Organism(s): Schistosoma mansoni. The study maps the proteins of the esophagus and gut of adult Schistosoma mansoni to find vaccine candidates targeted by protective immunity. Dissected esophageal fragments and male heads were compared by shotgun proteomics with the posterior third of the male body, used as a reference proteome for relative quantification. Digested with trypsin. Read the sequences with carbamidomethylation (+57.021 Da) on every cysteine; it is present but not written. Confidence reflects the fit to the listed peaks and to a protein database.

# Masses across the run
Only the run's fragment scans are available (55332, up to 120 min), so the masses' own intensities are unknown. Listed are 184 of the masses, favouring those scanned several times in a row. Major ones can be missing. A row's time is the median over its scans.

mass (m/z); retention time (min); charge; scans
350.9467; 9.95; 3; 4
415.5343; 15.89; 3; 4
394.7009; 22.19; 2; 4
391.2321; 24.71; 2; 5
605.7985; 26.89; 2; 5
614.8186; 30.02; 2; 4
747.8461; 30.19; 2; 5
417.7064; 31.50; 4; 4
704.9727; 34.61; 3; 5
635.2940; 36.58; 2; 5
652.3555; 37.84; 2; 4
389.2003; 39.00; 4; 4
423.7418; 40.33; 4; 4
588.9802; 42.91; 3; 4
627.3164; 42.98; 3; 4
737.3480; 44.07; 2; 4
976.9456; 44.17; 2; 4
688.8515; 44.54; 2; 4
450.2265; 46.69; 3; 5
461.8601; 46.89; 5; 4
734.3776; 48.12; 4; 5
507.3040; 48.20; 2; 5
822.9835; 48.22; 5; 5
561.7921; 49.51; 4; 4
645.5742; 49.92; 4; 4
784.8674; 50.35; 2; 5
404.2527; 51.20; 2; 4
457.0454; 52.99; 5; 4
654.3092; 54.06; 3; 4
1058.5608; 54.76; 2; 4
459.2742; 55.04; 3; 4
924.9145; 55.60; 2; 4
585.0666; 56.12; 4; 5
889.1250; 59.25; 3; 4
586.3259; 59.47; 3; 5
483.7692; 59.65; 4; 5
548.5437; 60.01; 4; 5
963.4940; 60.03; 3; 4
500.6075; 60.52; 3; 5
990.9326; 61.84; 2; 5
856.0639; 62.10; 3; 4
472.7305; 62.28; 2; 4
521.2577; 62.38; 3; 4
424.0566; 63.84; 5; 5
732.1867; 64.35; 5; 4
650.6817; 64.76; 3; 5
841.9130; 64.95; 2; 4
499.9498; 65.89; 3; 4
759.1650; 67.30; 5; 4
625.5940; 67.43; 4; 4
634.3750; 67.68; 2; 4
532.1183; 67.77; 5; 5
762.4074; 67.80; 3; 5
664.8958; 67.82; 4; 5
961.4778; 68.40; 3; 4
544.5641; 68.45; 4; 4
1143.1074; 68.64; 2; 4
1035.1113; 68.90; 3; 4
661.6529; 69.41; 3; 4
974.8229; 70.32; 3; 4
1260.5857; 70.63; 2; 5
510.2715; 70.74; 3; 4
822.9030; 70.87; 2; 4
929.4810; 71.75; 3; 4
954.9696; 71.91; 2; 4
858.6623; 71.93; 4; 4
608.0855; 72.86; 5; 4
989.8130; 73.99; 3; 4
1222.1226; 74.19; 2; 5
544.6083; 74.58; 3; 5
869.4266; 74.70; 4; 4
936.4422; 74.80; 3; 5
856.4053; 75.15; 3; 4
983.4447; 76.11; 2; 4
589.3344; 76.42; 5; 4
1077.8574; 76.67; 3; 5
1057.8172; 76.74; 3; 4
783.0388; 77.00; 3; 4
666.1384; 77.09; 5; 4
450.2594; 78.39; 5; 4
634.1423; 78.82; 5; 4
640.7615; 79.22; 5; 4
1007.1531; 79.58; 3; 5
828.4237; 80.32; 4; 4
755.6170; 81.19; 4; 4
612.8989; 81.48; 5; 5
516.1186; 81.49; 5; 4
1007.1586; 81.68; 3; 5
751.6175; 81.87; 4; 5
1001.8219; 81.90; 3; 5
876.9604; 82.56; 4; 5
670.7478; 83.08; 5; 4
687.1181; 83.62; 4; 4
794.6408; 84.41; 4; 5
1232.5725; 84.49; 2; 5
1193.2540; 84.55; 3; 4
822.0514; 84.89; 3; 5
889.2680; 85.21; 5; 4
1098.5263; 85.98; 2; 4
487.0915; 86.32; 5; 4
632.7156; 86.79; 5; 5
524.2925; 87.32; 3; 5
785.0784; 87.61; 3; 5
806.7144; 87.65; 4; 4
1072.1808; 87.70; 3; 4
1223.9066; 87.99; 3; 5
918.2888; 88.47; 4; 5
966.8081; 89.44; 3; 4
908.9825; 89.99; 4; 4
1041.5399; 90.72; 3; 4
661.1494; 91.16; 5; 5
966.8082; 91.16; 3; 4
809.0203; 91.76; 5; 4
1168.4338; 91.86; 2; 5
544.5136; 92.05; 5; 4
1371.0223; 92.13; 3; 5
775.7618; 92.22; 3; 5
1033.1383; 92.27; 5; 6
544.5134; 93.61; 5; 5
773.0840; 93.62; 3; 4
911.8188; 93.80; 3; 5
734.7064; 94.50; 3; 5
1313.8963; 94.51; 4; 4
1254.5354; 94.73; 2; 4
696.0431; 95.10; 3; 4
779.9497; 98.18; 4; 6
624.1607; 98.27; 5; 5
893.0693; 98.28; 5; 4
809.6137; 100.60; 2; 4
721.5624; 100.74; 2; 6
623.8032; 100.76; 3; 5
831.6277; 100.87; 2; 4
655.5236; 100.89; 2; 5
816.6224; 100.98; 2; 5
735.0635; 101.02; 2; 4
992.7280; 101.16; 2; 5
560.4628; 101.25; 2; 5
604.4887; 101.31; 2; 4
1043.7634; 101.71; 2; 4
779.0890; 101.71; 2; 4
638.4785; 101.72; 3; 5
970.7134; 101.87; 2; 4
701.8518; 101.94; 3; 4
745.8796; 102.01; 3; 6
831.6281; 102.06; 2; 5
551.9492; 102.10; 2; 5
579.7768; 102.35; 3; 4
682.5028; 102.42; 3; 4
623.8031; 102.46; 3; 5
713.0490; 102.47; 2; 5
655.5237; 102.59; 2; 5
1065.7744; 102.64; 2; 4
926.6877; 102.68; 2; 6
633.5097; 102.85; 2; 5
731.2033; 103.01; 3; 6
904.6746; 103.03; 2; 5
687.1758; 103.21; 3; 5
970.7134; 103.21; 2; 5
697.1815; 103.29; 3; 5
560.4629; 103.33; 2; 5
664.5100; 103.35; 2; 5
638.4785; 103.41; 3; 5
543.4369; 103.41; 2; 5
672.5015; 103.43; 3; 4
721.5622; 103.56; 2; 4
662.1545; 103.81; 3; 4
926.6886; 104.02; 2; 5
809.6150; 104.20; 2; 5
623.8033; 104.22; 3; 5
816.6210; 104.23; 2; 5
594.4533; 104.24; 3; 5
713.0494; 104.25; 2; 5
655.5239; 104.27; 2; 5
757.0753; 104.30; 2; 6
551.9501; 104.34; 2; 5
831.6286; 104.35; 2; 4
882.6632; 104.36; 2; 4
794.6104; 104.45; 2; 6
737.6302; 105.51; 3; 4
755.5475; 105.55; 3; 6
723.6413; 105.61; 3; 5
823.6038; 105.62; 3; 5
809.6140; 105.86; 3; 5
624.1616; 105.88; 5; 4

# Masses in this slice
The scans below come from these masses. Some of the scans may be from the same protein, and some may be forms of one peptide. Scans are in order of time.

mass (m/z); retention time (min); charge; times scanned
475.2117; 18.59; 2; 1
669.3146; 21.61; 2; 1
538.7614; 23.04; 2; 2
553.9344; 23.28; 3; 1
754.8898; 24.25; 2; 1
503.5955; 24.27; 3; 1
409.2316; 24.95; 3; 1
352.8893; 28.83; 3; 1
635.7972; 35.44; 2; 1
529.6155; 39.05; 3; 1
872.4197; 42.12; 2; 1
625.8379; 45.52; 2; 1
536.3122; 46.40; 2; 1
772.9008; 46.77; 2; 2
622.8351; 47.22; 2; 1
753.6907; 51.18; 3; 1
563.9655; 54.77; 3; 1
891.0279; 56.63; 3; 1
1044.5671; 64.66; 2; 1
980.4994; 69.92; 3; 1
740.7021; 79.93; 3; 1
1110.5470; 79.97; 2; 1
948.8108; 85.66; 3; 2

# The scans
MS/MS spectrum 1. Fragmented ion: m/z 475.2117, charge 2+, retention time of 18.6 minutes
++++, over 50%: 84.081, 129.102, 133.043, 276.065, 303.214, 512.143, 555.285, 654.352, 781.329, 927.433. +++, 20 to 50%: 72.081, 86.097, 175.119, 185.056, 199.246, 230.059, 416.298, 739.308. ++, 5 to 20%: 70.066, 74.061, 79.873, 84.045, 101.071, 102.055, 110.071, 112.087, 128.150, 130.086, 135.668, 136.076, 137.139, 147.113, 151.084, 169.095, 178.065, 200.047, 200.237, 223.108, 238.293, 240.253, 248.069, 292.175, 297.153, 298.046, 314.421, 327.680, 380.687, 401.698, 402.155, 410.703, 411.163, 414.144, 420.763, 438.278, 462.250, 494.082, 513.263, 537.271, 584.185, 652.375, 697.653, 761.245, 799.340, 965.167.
Possible peptides: unidentified

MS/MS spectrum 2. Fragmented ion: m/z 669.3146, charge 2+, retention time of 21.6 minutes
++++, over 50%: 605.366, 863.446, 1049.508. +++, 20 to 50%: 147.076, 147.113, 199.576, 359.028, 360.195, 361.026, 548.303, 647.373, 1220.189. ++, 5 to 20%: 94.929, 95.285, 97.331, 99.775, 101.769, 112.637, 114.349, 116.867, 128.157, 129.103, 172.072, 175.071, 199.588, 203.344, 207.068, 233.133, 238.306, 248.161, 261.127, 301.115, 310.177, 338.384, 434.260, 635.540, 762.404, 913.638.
Possible peptides: {"SSNGETDVNSVTK": "99%"}
From: Serine/threonine-protein phosphatase (A0A3Q0KL25)
Peak identities: y1 +K (147.113); y2 +T (248.161); y4 +SV (434.260); y5 +N (548.303); y6 +V (647.373); y7 +D (762.404); y8 +T (863.446); y10 +GE (1049.508); b2 +SS (175.071); y1-H2O (129.103); a2 (147.076); NG internal (172.072); NGE internal (301.115)

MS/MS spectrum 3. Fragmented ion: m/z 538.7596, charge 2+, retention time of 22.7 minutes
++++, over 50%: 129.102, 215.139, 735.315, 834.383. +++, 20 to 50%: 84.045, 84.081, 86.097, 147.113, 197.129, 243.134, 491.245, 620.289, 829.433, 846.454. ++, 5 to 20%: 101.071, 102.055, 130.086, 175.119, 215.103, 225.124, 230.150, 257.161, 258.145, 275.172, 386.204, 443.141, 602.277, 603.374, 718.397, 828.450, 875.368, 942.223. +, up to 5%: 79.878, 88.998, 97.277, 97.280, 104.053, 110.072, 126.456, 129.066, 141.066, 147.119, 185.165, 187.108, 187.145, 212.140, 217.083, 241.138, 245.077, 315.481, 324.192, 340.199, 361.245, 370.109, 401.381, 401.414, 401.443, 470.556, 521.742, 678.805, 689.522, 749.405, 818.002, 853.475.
Possible peptides: {"ELVDESEQK": "99%"}
From: Alanine--tRNA ligase (G4VNT2)
Peak identities: y1 +K (147.113); y2 +Q (275.172); y4 +SE (491.245); y5 +E (620.289); y6 +D (735.315); y7 +V (834.383); b2 +EL (243.134); y1-H2O (129.102); y1-NH3 (130.086); y2-H2O (257.161); y2-NH3 (258.145); y3-H2O (386.204); y5-H2O (602.277); b2-H2O (225.124); b3-H2O (324.192); a1 (102.055); a2 (215.139); VD-CO internal (187.108); VD internal (215.103); ES internal (217.083); DE internal (245.077); E-H2O immonium (84.045); K-NH3 immonium (84.081); L/I immonium (86.097); Q immonium (101.071)
Probable co-eluting peptide: TKQDLETLK (2+, m/z 538.30): b2 (230.150); y3 (361.245); y5 (603.374); y6 (718.397); y7 (846.454)

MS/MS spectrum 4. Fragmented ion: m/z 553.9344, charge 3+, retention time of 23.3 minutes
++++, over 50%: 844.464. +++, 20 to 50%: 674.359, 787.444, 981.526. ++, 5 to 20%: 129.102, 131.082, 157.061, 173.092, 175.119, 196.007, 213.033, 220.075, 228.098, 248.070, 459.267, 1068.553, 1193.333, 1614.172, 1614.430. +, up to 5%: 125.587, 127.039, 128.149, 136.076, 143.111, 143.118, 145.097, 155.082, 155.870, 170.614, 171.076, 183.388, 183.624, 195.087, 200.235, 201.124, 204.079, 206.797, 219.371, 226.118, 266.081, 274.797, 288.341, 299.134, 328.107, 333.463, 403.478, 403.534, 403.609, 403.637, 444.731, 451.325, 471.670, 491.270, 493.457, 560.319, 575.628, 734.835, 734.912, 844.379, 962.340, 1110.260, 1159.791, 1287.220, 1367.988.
Possible peptides: {"SCATATSHGINTANVR": "99%"}
From: Helicase, putative (A0A3Q0KMR1)
Peak identities: y1 +R (175.119); y4 +ANV (459.267); y5 +T (560.319); y6 +N (674.359); y7 +I (787.444); y8 +G (844.464); y9 +H (981.526); y9^2 (491.270); y10 +S (1068.553); b2 +SC (248.070); b15-NH3^2 (734.835); a2 (220.075); AT-CO internal (145.097); AT-H2O internal (155.082); AT internal (173.092); HG internal (195.087)

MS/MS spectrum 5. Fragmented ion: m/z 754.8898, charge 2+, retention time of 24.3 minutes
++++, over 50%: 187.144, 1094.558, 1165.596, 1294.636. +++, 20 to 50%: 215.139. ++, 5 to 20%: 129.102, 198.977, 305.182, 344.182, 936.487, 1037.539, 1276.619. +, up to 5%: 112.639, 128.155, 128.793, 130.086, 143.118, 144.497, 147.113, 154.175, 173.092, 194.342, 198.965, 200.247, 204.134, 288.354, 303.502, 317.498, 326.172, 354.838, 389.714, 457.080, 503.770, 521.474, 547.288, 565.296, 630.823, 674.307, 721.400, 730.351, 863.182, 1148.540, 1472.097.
Possible peptides: {"TIEAGTNTRPYTGK": "99%"}
From: Alanine--tRNA ligase (G4VNT2)
Peak identities: y1 +K (147.113); y2 +G (204.134); y3 +T (305.182); y5 +PY (565.296); y6 +R (721.400); y8 +NT (936.487); y9 +T (1037.539); y10 +G (1094.558); y11 +A (1165.596); y12 +E (1294.636); b2 +TI (215.139); b3 +E (344.182); y1-H2O (129.102); y1-NH3 (130.086); y5-H2O (547.288); y12-H2O (1276.619); b3-H2O (326.172); a2 (187.144)

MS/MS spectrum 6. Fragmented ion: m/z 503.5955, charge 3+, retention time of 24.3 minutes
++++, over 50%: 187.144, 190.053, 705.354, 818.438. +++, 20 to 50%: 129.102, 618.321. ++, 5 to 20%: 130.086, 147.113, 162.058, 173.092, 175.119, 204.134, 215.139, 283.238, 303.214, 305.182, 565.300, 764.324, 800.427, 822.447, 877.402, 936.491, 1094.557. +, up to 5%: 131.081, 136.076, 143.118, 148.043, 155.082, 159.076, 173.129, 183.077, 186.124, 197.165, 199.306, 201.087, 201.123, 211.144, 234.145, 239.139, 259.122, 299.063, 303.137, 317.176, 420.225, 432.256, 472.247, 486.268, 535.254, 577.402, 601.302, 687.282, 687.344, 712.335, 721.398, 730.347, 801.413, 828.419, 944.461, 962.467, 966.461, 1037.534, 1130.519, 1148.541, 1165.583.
The same neutral mass as scan 5, at another charge and at about the same time. Shared peaks include scan 5's y2, y3, y5, y6, y8, y9, y10 and y11.
Possible peptides: {"TIEAGTNTRPYTGK": "99%"}
From: Alanine--tRNA ligase (G4VNT2)
Peak identities: y1 +K (147.113); y2 +G (204.134); y3 +T (305.182); y5 +PY (565.300); y6 +R (721.398); y7 +T (822.447); y8 +N (936.491); y9 +T (1037.534); y10 +G (1094.557); y11 +A (1165.583); b2 +TI (215.139); b5 +EAG (472.247); y1-H2O (129.102); y1-NH3 (130.086); y2-H2O (186.124); a2 (187.144); Y immonium (136.076)

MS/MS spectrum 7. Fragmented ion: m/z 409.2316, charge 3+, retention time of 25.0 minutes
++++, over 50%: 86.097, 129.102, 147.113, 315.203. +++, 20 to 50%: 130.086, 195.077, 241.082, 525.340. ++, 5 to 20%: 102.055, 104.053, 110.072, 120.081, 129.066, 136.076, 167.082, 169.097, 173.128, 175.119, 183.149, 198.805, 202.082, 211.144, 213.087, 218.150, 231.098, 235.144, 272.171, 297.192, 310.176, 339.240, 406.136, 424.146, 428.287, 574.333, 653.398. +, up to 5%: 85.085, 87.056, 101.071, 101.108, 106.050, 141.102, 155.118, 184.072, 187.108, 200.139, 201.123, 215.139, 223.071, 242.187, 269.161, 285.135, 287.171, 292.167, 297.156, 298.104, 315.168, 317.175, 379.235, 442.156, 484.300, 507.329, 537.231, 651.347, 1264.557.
Possible peptides: {"EEGGSLKPLPAK": "99%"}
From: Alanine--tRNA ligase (G4VNT2)
Peak identities: y1 +K (147.113); y2 +A (218.150); y3 +P (315.203); y4 +L (428.287); y5 +P (525.340); y10^2 (484.300); y1-H2O (129.102); y1-NH3 (130.086); y2-H2O (200.139); y2-NH3 (201.123); y3-H2O (297.192); b2-H2O (241.082); b3-H2O (298.104); b5-H2O (442.156); a1 (102.055); a2 (231.098); PA-CO internal (141.102); PA internal (169.097); PL-CO internal (183.149); GGS-H2O internal (184.072); GGS internal (202.082); PL internal (211.144); LK internal (242.187); GGSL internal (315.168); LKP internal (339.240); PLPA internal (379.235); L/I immonium (86.097); K immonium (101.108)

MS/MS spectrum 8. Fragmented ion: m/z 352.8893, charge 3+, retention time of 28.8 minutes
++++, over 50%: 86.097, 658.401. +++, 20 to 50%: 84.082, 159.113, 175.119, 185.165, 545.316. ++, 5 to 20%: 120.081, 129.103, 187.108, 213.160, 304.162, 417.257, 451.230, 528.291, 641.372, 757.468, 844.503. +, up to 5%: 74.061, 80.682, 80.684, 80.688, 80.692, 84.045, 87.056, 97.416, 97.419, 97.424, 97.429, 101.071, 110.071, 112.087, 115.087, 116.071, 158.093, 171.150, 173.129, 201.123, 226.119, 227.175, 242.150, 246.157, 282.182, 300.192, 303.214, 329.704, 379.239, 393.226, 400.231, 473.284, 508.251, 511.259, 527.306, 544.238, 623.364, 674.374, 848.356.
Possible peptides: {"VLSVLQNKR": "99%"}
From: Alanine--tRNA ligase (G4VNT2)
Peak identities: y1 +R (175.119); y2 +K (303.214); y3 +N (417.257); y4 +Q (545.316); y5 +L (658.401); y5^2 (329.704); y6 +V (757.468); y6^2 (379.239); y7 +S (844.503); b2 +VL (213.160); b3 +S (300.192); y1-NH3 (158.093); y3-NH3 (400.231); y4-H2O (527.306); y4-NH3 (528.291); y5-NH3 (641.372); b3-H2O (282.182); a2 (185.165); SV-CO internal (159.113); LS-CO internal (173.129); SV internal (187.108); LS internal (201.123); LQ internal (242.150); Q-NH3 immonium (84.045); K-NH3 immonium (84.082); L/I immonium (86.097); N immonium (87.056); Q immonium (101.071); R-NH3 immonium (112.087)

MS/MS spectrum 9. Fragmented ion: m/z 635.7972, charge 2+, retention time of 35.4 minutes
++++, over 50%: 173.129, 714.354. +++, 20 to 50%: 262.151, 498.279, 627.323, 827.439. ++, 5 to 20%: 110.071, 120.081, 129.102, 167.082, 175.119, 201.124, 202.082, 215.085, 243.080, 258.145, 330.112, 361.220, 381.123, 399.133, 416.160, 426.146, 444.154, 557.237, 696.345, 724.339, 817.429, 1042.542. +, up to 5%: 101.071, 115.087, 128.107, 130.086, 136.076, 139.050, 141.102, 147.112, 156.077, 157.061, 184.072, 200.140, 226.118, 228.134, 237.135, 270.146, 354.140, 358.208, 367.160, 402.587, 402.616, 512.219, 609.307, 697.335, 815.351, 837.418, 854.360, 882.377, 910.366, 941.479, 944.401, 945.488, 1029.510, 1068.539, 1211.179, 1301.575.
Possible peptides: {"(pyro)-QMSNLSEHVSR": "99%"}
From: Alanine--tRNA ligase (G4VNT2)
Peak identities: y1 +R (175.119); y2 +S (262.151); y3 +V (361.220); y4 +H (498.279); y5 +E (627.323); y6 +S (714.354); y7 +L (827.439); y8 +N (941.479); b2 +(pyro)-QM (243.080); b3 +S (330.112); b4 +N (444.154); b5 +L (557.237); b8 +SEH (910.366); y5-H2O (609.307); y6-H2O (696.345); b4-H2O (426.146); a2 (215.085); a4 (416.160); a8 (882.377); LS-CO internal (173.129); SN-H2O internal (184.072); NL-CO internal (200.140); LS internal (201.124); SN internal (202.082); NL internal (228.134); HV internal (237.135); SEH internal (354.140); Q immonium (101.071); H immonium (110.071)

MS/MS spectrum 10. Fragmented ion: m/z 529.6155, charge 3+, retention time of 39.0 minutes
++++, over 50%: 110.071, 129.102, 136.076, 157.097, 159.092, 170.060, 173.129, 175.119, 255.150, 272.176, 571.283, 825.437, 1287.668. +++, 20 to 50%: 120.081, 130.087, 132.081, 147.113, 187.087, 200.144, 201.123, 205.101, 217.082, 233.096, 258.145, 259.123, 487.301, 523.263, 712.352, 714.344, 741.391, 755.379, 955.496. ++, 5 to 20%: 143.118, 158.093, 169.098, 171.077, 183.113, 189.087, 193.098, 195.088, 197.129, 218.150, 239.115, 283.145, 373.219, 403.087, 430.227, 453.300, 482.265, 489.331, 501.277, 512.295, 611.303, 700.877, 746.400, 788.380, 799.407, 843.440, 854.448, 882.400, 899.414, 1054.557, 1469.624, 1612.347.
Possible peptides: {"WLSEVTVDRQPTR": "90%"}
From: Protein MEMO1 (A0A3Q0KTB5)
Peak identities: y1 +R (175.119); y3 +PT (373.219); y4 +Q (501.277); y11 (1287.668); y12^2 +L (700.877); y1-NH3 (158.093); y6-NH3 (755.379); y7-NH3 (854.448); y8-NH3 (955.496); y9-NH3 (1054.557); a2 (272.176); W immonium (159.092)

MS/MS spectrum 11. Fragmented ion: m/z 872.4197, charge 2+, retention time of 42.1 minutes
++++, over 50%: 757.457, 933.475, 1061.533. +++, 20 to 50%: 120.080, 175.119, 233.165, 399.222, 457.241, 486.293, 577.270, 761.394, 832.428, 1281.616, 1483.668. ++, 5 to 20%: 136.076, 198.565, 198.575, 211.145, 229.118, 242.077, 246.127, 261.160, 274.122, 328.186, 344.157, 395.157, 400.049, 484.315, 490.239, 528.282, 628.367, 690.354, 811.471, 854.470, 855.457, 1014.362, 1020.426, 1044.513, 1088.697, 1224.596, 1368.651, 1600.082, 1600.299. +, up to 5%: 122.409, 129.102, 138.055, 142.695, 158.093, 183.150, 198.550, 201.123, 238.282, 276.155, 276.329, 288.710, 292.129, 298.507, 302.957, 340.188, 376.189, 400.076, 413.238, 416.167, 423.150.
Possible peptides: {"FIDSGYQTAALSNNSR": "99%"}
From: Helicase, putative (A0A3Q0KMR1)
Peak identities: y1 +R (175.119); y4 +NNS (490.239); y5 +S (577.270); y6 +L (690.354); y7 +A (761.394); y8 +A (832.428); y9 +T (933.475); y10 +Q (1061.533); y11 +Y (1224.596); y12 +G (1281.616); y14 +DS (1483.668); b2 +FI (261.160); b3 +D (376.189); b13 (1368.651); y1-NH3 (158.093); y10-NH3 (1044.513); a2 (233.165); LS internal (201.123); ID internal (229.118); YQ internal (292.129); DSGY internal (423.150); F immonium (120.080); Y immonium (136.076)

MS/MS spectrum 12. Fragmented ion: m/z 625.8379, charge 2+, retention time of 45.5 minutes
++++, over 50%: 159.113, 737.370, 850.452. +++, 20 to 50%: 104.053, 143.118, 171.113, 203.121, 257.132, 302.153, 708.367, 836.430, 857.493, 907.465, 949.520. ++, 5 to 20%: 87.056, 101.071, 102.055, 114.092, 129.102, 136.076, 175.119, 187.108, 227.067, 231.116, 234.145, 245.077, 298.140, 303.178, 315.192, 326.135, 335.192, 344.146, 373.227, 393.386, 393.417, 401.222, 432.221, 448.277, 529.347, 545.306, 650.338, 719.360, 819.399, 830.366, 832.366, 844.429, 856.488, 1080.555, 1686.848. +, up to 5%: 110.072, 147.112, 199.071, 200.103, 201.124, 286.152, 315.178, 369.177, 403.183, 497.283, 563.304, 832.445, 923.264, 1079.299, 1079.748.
Possible peptides: {"AVMVISSDLTSK": "99%"}
From: Alanine--tRNA ligase (G4VNT2)
Peak identities: y1 +K (147.112); y2 +S (234.145); y3 +T (335.192); y4 +L (448.277); y5 +D (563.304); y6 +S (650.338); y7 +S (737.370); y8 +I (850.452); y9 +V (949.520); y10 +M (1080.555); b2 +AV (171.113); b3 +M (302.153); b4 +V (401.222); y1-H2O (129.102); y7-H2O (719.360); y8-H2O (832.445); a2 (143.118); a4 (373.227); IS internal (201.124); VM-CO internal (203.121); VM internal (231.116); ISSD internal (403.183); M immonium (104.053)
Probable co-eluting peptide: EDVAQYIEQR (2+, m/z 625.81): y1 (175.119); b2 (245.077); y2 (303.178); b3 (344.146); y3 (432.221); y4 (545.306); y5 (708.367); y6 (836.430); y7 (907.465)

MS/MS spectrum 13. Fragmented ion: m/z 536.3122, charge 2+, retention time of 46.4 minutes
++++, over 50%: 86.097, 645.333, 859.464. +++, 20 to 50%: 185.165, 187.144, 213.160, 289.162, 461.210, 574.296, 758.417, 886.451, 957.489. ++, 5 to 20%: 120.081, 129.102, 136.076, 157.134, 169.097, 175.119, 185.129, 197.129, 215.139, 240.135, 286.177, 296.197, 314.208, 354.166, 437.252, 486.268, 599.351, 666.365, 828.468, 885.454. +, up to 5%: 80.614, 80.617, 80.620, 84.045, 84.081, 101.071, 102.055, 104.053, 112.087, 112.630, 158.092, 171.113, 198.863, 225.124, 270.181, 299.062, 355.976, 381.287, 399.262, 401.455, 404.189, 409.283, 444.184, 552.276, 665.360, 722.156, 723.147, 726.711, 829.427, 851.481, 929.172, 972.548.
Possible peptides: {"VLTIALGDGGR": "99%"}
From: Alanine--tRNA ligase (G4VNT2)
Peak identities: y1 +R (175.119); y3 +GG (289.162); y4 +D (404.189); y5 +G (461.210); y6 +L (574.296); y7 +A (645.333); y8 +I (758.417); y9 +T (859.464); y10 +L (972.548); b2 +VL (213.160); b3 +T (314.208); y1-NH3 (158.092); y5-NH3 (444.184); b3-H2O (296.197); b4-H2O (409.283); a2 (185.165); IA-CO internal (157.134); LG internal (171.113); IA internal (185.129); LT-CO internal (187.144); LT-H2O internal (197.129); LT internal (215.139); TIA internal (286.177); LTIA internal (399.262); L/I immonium (86.097); R-NH3 immonium (112.087)

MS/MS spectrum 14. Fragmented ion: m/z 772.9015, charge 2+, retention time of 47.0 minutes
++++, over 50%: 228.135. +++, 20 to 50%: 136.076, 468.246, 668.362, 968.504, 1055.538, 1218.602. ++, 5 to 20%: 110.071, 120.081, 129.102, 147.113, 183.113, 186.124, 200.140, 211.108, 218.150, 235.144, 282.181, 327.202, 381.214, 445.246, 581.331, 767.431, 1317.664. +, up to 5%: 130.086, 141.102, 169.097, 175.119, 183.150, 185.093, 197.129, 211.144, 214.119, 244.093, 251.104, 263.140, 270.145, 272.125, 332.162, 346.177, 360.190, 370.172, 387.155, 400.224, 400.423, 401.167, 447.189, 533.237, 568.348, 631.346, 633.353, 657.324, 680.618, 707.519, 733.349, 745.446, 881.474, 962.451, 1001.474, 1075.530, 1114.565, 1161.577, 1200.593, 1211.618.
Possible peptides: {"LNVYSSNVSLSYAK": "99%"}
From: Alanine--tRNA ligase (G4VNT2)
Peak identities: y1 +K (147.113); y2 +A (218.150); y3 +Y (381.214); y4 +S (468.246); y5 +L (581.331); y6 +S (668.362); y7 +V (767.431); y8 +N (881.474); y9 +S (968.504); y10 +S (1055.538); y11 +Y (1218.602); y12 +V (1317.664); b2 +LN (228.135); b3 +V (327.202); y1-H2O (129.102); y1-NH3 (130.086); y11-H2O (1200.593); b2-NH3 (211.108); a2 (200.140); NV-CO internal (186.124); NV internal (214.119); VY-CO internal (235.144); YS internal (251.104); VY internal (263.140); Y immonium (136.076)

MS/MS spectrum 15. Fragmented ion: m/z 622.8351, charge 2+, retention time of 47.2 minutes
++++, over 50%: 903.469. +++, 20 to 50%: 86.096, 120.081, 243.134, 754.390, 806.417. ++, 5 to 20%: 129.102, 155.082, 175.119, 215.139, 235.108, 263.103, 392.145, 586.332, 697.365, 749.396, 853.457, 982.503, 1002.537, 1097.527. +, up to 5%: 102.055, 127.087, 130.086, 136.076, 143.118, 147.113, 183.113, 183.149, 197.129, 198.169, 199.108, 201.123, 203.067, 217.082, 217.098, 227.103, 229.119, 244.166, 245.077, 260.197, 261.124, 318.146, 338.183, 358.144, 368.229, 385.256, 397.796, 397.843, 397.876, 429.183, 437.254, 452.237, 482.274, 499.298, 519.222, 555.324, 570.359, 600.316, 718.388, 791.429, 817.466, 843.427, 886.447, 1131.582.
Possible peptides: {"LEVPGYSNPIR": "99%"}
From: Uncharacterized protein (A0A3Q0KS42)
Peak identities: y1 +R (175.119); y3 +PI (385.256); y4 +N (499.298); y5 +S (586.332); y6 +Y (749.396); y7 +G (806.417); y8 +P (903.469); y8^2 (452.237); y9 +V (1002.537); y10 +E (1131.582); b2 +LE (243.134); y3-NH3 (368.229); y4-NH3 (482.274); y8-NH3 (886.447); a2 (215.139); PG-CO internal (127.087); PG internal (155.082); VP internal (197.129); EV-CO internal (201.123); EV internal (229.119); PGY internal (318.146); PGYSN internal (519.222); L/I immonium (86.096); E immonium (102.055); Y immonium (136.076)
Probable co-eluting peptide: FDEVGPYVYR (2+, m/z 622.80): b2 (263.103); y2 (338.183); b3 (392.145); y3 (437.254); y4 (600.316); y5 (697.365); y6 (754.390); y7 (853.457); y8 (982.503); y9 (1097.527)

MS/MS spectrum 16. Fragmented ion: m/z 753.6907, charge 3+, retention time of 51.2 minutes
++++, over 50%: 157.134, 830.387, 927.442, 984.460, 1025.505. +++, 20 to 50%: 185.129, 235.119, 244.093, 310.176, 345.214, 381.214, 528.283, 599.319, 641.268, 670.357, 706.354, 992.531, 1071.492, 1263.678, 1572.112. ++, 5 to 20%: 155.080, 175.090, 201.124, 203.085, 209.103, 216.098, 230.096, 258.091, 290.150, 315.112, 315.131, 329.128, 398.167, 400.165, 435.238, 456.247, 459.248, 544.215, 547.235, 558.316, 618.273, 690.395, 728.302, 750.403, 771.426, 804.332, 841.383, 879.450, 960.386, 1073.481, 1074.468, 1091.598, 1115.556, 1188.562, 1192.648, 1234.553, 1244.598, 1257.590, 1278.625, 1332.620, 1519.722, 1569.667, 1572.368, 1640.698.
Possible peptides: {"AIISPHAGYDYSGPCAAFAYK": "99%"}
From: Protein MEMO1 (A0A3Q0KTB5)
Peak identities: y2 +YK (310.176); y3 +A (381.214); y4 +F (528.283); y5 +A (599.319); y6 +A (670.357); y7 +C (830.387); y8 +P (927.442); y9 +G (984.460); y10 +S (1071.492); y11 +Y (1234.553); y14 +GYD (1569.667); y15 +A (1640.698); b2 +AI (185.129); b7 (690.395); b10 +GYD (1025.505); b11 +Y (1188.562); b13 +SG (1332.620); b12-H2O (1257.590); a2 (157.134); GP internal (155.080); IS internal (201.124); HA internal (209.103); PC-CO internal (230.096); PH internal (235.119); PC internal (258.091); AAF internal (290.150); GPC internal (315.112); PCA internal (329.128); PCAA internal (400.165); ISPH internal (435.238); PCAAF internal (547.235); PCAAFA internal (618.273); PHAGYD internal (641.268)
Probable co-eluting peptide: AMLSGPGQFQENETNVVHFR (3+, m/z 754.36): b2 (203.085); y3 (459.248); y4 (558.316); y6 (771.426); y9 (1115.556); y10 (1244.598); y12 (1519.722)

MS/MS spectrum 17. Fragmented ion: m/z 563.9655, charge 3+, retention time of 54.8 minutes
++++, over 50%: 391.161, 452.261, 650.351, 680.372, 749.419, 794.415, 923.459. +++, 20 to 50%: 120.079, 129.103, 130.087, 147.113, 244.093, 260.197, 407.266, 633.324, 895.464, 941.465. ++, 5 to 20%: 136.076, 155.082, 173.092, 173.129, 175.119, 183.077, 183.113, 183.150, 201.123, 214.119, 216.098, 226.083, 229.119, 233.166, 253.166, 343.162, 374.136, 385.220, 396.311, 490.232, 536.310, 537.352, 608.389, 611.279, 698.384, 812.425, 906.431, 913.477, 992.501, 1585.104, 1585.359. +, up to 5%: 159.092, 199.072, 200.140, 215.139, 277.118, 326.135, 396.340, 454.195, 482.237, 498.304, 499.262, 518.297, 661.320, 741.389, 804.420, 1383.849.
Possible peptides: {"EALRLDNEVNEFIK": "99%"}
From: Alanine--tRNA ligase (G4VNT2)
Peak identities: y1 +K (147.113); y2 +I (260.197); y3 +F (407.266); y4 +E (536.310); y5 +N (650.351); y6 +V (749.419); y8 +NE (992.501); b6 (698.384); b7 +N (812.425); b8 +E (941.465); y1-H2O (129.103); y1-NH3 (130.087); y4-H2O (518.297); y5-NH3 (633.324); b2-H2O (183.077); b4-H2O (452.261); b6-H2O (680.372); b7-H2O (794.415); b8-H2O (923.459); a2 (173.092); a8 (913.477); LD-CO internal (201.123); VN internal (214.119); NE-CO internal (216.098); NE-H2O internal (226.083); LD internal (229.119); NE internal (244.093); EF internal (277.118); LDN internal (343.162); RLD internal (385.220); NEF internal (391.161); VNEF internal (490.232); LRLD internal (498.304); RLDN internal (499.262); F immonium (120.079)

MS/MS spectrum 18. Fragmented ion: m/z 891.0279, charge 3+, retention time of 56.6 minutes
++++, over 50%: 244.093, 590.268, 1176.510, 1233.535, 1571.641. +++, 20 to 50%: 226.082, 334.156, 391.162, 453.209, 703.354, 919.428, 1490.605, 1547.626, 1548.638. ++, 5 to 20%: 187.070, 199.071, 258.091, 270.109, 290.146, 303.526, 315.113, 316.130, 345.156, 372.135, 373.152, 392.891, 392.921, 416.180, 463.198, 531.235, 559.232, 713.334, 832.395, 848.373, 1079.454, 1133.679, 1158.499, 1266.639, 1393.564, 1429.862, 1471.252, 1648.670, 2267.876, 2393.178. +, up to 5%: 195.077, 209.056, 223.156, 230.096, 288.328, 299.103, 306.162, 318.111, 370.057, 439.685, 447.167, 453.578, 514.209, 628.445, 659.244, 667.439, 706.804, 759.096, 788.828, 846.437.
Possible peptides: {"ENFWEMGETGPCGPCSEIHYDR": "99%"}
From: Alanine--tRNA ligase (G4VNT2)
Peak identities: y2 +DR (290.146); y3 +Y (453.209); y4 +H (590.268); y5 +I (703.354); y6 +E (832.395); y7 +S (919.428); y8 +C (1079.454); y9 +P (1176.510); y10 +G (1233.535); y11 +C (1393.564); y12 +P (1490.605); y13 +G (1547.626); b2 +EN (244.093); b3 +F (391.162); y9-H2O (1158.499); b2-H2O (226.082); b3-H2O (373.152); b4-H2O (559.232); GE internal (187.070); PC-CO internal (230.096); PC internal (258.091); FW-CO internal (306.162); GPC internal (315.113); WE internal (316.130); EMG internal (318.111); FW internal (334.156); GPCG internal (372.135); WEM internal (447.167); FWE internal (463.198); y13 13C (1548.638)

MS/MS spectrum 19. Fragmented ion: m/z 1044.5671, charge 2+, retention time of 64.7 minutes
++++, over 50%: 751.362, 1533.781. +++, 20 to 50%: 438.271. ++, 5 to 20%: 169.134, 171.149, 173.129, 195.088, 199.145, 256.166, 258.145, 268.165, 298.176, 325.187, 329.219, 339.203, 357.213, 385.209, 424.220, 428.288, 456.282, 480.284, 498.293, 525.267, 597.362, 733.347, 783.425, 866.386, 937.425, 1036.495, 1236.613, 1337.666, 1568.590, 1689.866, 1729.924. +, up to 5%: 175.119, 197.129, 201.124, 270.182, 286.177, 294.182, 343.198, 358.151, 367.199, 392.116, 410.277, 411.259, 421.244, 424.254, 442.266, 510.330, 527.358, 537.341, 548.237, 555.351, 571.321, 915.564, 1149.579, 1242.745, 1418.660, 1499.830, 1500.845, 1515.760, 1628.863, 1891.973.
Possible peptides: {"VVSIGVPVTSLVADPETGYGK": "99%"}
From: Alanine--tRNA ligase (G4VNT2)
Peak identities: y3 +YGK (367.199); y4 +G (424.220); y5 +T (525.267); y7 +PE (751.362); y8 +D (866.386); y9 +A (937.425); y10 +V (1036.495); y11 +L (1149.579); y12 +S (1236.613); y13 +T (1337.666); y15 +PV (1533.781); y17 +GV (1689.866); b2 +VV (199.145); b3 +S (286.177); b5 +IG (456.282); b6 +V (555.351); y7-H2O (733.347); y15-H2O (1515.760); b3-H2O (268.165); b5-H2O (438.271); b6-H2O (537.341); a2 (171.149); a5 (428.288); a6 (527.358); VP-CO internal (169.134); SI-CO internal (173.129); VP internal (197.129); SI internal (201.124); SIG internal (258.145); IGV internal (270.182); PVT internal (298.176); VSIG internal (357.213); PVTS internal (385.209); PVTSL internal (498.293); PETGY internal (548.237); PVTSLV internal (597.362)

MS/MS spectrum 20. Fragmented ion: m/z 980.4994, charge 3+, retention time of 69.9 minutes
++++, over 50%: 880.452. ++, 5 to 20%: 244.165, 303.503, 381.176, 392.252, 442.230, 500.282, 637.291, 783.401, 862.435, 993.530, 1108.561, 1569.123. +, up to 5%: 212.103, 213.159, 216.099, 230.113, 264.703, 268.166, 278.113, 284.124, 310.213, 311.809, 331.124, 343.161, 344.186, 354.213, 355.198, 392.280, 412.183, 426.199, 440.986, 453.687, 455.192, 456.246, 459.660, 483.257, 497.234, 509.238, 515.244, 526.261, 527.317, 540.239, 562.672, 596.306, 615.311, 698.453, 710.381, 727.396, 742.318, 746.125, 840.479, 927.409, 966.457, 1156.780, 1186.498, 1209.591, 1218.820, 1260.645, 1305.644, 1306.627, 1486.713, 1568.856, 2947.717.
Possible peptides: not identified

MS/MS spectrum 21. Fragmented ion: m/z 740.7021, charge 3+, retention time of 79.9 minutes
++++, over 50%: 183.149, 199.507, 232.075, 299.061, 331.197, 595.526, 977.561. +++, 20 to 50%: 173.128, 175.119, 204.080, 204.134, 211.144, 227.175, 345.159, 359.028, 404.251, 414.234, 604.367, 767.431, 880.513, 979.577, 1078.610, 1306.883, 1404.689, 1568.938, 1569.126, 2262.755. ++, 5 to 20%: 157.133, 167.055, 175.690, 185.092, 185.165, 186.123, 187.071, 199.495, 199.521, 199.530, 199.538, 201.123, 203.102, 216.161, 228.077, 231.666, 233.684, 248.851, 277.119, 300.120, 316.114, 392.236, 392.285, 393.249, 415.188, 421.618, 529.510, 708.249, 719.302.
Possible peptides: {"CALSTADFFETPLYSLSIGK": "99%"}
From: Protein MEMO1 (A0A3Q0KTB5)
Peak identities: y2 +GK (204.134); y4 +SI (404.251); y6 +SL (604.367); y7 +Y (767.431); y8 +L (880.513); y9 +P (977.561); y10 +T (1078.610); b2 +CA (232.075); b3 +L (345.159); b7 (719.302); y2-H2O (186.123); a2 (204.080)

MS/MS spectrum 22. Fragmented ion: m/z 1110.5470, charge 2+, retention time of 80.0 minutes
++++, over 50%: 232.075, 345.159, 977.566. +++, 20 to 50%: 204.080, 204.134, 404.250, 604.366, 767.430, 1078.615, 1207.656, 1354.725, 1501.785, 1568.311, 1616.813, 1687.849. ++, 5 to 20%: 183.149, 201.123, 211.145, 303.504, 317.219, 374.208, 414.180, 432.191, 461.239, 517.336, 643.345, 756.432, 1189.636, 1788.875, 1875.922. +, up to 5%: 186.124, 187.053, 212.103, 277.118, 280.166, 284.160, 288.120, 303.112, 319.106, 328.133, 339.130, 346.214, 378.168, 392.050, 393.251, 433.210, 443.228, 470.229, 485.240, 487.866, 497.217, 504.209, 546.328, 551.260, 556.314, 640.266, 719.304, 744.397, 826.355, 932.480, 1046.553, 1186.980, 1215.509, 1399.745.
The same neutral mass as scan 21, in a different charge state and at about the same time. The peaks in common include that scan's b3, b7, y2, y4, y6, y7, y9 and y10.
Possible peptides: {"CALSTADFFETPLYSLSIGK": "99%"}
From: Protein MEMO1 (A0A3Q0KTB5)
Peak identities: y2 +GK (204.134); y3 +I (317.219); y4 +S (404.250); y5 +L (517.336); y6 +S (604.366); y7 +Y (767.430); y9 +PL (977.566); y10 +T (1078.615); y11 +E (1207.656); y12 +F (1354.725); y13 +F (1501.785); y14 +D (1616.813); y15 +A (1687.849); y17 +ST (1875.922); b2 +CA (232.075); b3 +L (345.159); b4 +S (432.191); b7 +TAD (719.304); y2-H2O (186.124); y11-H2O (1189.636); b4-H2O (414.180); a2 (204.080); PL-CO internal (183.149); LS internal (201.123); PL internal (211.145); FE internal (277.118); TAD internal (288.120); PLY internal (374.208); FET internal (378.168); PLYS internal (461.239)

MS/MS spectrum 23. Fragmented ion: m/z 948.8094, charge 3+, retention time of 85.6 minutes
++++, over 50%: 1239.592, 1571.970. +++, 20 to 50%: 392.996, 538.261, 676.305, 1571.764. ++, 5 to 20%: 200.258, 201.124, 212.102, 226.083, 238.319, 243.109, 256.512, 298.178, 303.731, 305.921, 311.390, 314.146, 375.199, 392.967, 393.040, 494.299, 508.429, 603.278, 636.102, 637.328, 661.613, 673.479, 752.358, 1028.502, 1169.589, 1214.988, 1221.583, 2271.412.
Possible peptides: {"NQATNFPSLITIFSAPNYLDVYNNK": "90%"}
From: Serine/threonine-protein phosphatase (A0A3Q0KL25)
Peak identities: y3 +NNK (375.199); y4 +Y (538.261); y5 +V (637.328); y6 +D (752.358); y8 +YL (1028.502); y10 +PN (1239.592); b2 +NQ (243.109); b3 +A (314.146); b6 +TNF (676.305); y10-H2O (1221.583); b2-NH3 (226.083); b11-H2O (1169.589); SL internal (201.124); PN internal (212.102); PSL internal (298.178); PNYLD internal (603.278)

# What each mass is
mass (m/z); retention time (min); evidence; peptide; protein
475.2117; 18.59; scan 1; no label; -
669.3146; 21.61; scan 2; SSNGETDVNSVTK; Serine/threonine-protein phosphatase (A0A3Q0KL25)
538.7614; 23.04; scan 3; ELVDESEQK; Alanine--tRNA ligase (G4VNT2)
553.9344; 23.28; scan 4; SCATATSHGINTANVR; Helicase, putative (A0A3Q0KMR1)
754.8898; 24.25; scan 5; TIEAGTNTRPYTGK; Alanine--tRNA ligase (G4VNT2)
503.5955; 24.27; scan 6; TIEAGTNTRPYTGK; Alanine--tRNA ligase (G4VNT2)
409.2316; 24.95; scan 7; EEGGSLKPLPAK; Alanine--tRNA ligase (G4VNT2)
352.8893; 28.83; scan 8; VLSVLQNKR; Alanine--tRNA ligase (G4VNT2)
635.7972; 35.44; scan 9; (pyro)-QMSNLSEHVSR; Alanine--tRNA ligase (G4VNT2)
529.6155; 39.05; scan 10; WLSEVTVDRQPTR; Protein MEMO1 (A0A3Q0KTB5)
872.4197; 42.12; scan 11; FIDSGYQTAALSNNSR; Helicase, putative (A0A3Q0KMR1)
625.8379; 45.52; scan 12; AVMVISSDLTSK; Alanine--tRNA ligase (G4VNT2)
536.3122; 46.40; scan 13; VLTIALGDGGR; Alanine--tRNA ligase (G4VNT2)
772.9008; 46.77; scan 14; LNVYSSNVSLSYAK; Alanine--tRNA ligase (G4VNT2)
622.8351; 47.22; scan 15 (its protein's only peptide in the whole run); LEVPGYSNPIR; Uncharacterized protein (A0A3Q0KS42) (rests on one peptide)
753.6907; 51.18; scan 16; AIISPHAGYDYSGPCAAFAYK; Protein MEMO1 (A0A3Q0KTB5)
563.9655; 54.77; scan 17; EALRLDNEVNEFIK; Alanine--tRNA ligase (G4VNT2)
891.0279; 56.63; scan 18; ENFWEMGETGPCGPCSEIHYDR; Alanine--tRNA ligase (G4VNT2)
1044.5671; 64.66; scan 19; VVSIGVPVTSLVADPETGYGK; Alanine--tRNA ligase (G4VNT2)
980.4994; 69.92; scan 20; no label; -
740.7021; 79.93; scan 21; CALSTADFFETPLYSLSIGK; Protein MEMO1 (A0A3Q0KTB5)
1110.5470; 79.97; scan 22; CALSTADFFETPLYSLSIGK; Protein MEMO1 (A0A3Q0KTB5)
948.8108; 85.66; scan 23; NQATNFPSLITIFSAPNYLDVYNNK; Serine/threonine-protein phosphatase (A0A3Q0KL25)

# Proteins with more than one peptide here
- Scans 2 and 23: 2 peptides of Serine/threonine-protein phosphatase (A0A3Q0KL25). These scans cover residues 293-317 and 553-565 of its 599 residues.
- Scans 3, 5, 6, 7, 8, 9, 12, 13, 14, 17, 18 and 19: 11 peptides of Alanine--tRNA ligase (G4VNT2). These scans cover residues 173-194, 225-236, 247-255, 269-282, 304-314, 619-627, 666-679, 698-718, 768-781, 806-816 and 900-911 of its 980 residues.
- Scans 4 and 11: 2 peptides of Helicase, putative (A0A3Q0KMR1). These scans cover residues 15-30 and 367-382 of its 1314 residues.
- Scans 10, 16, 21 and 22: 3 peptides of Protein MEMO1 (A0A3Q0KTB5). These scans cover residues 29-62 and 87-106 of its 298 residues.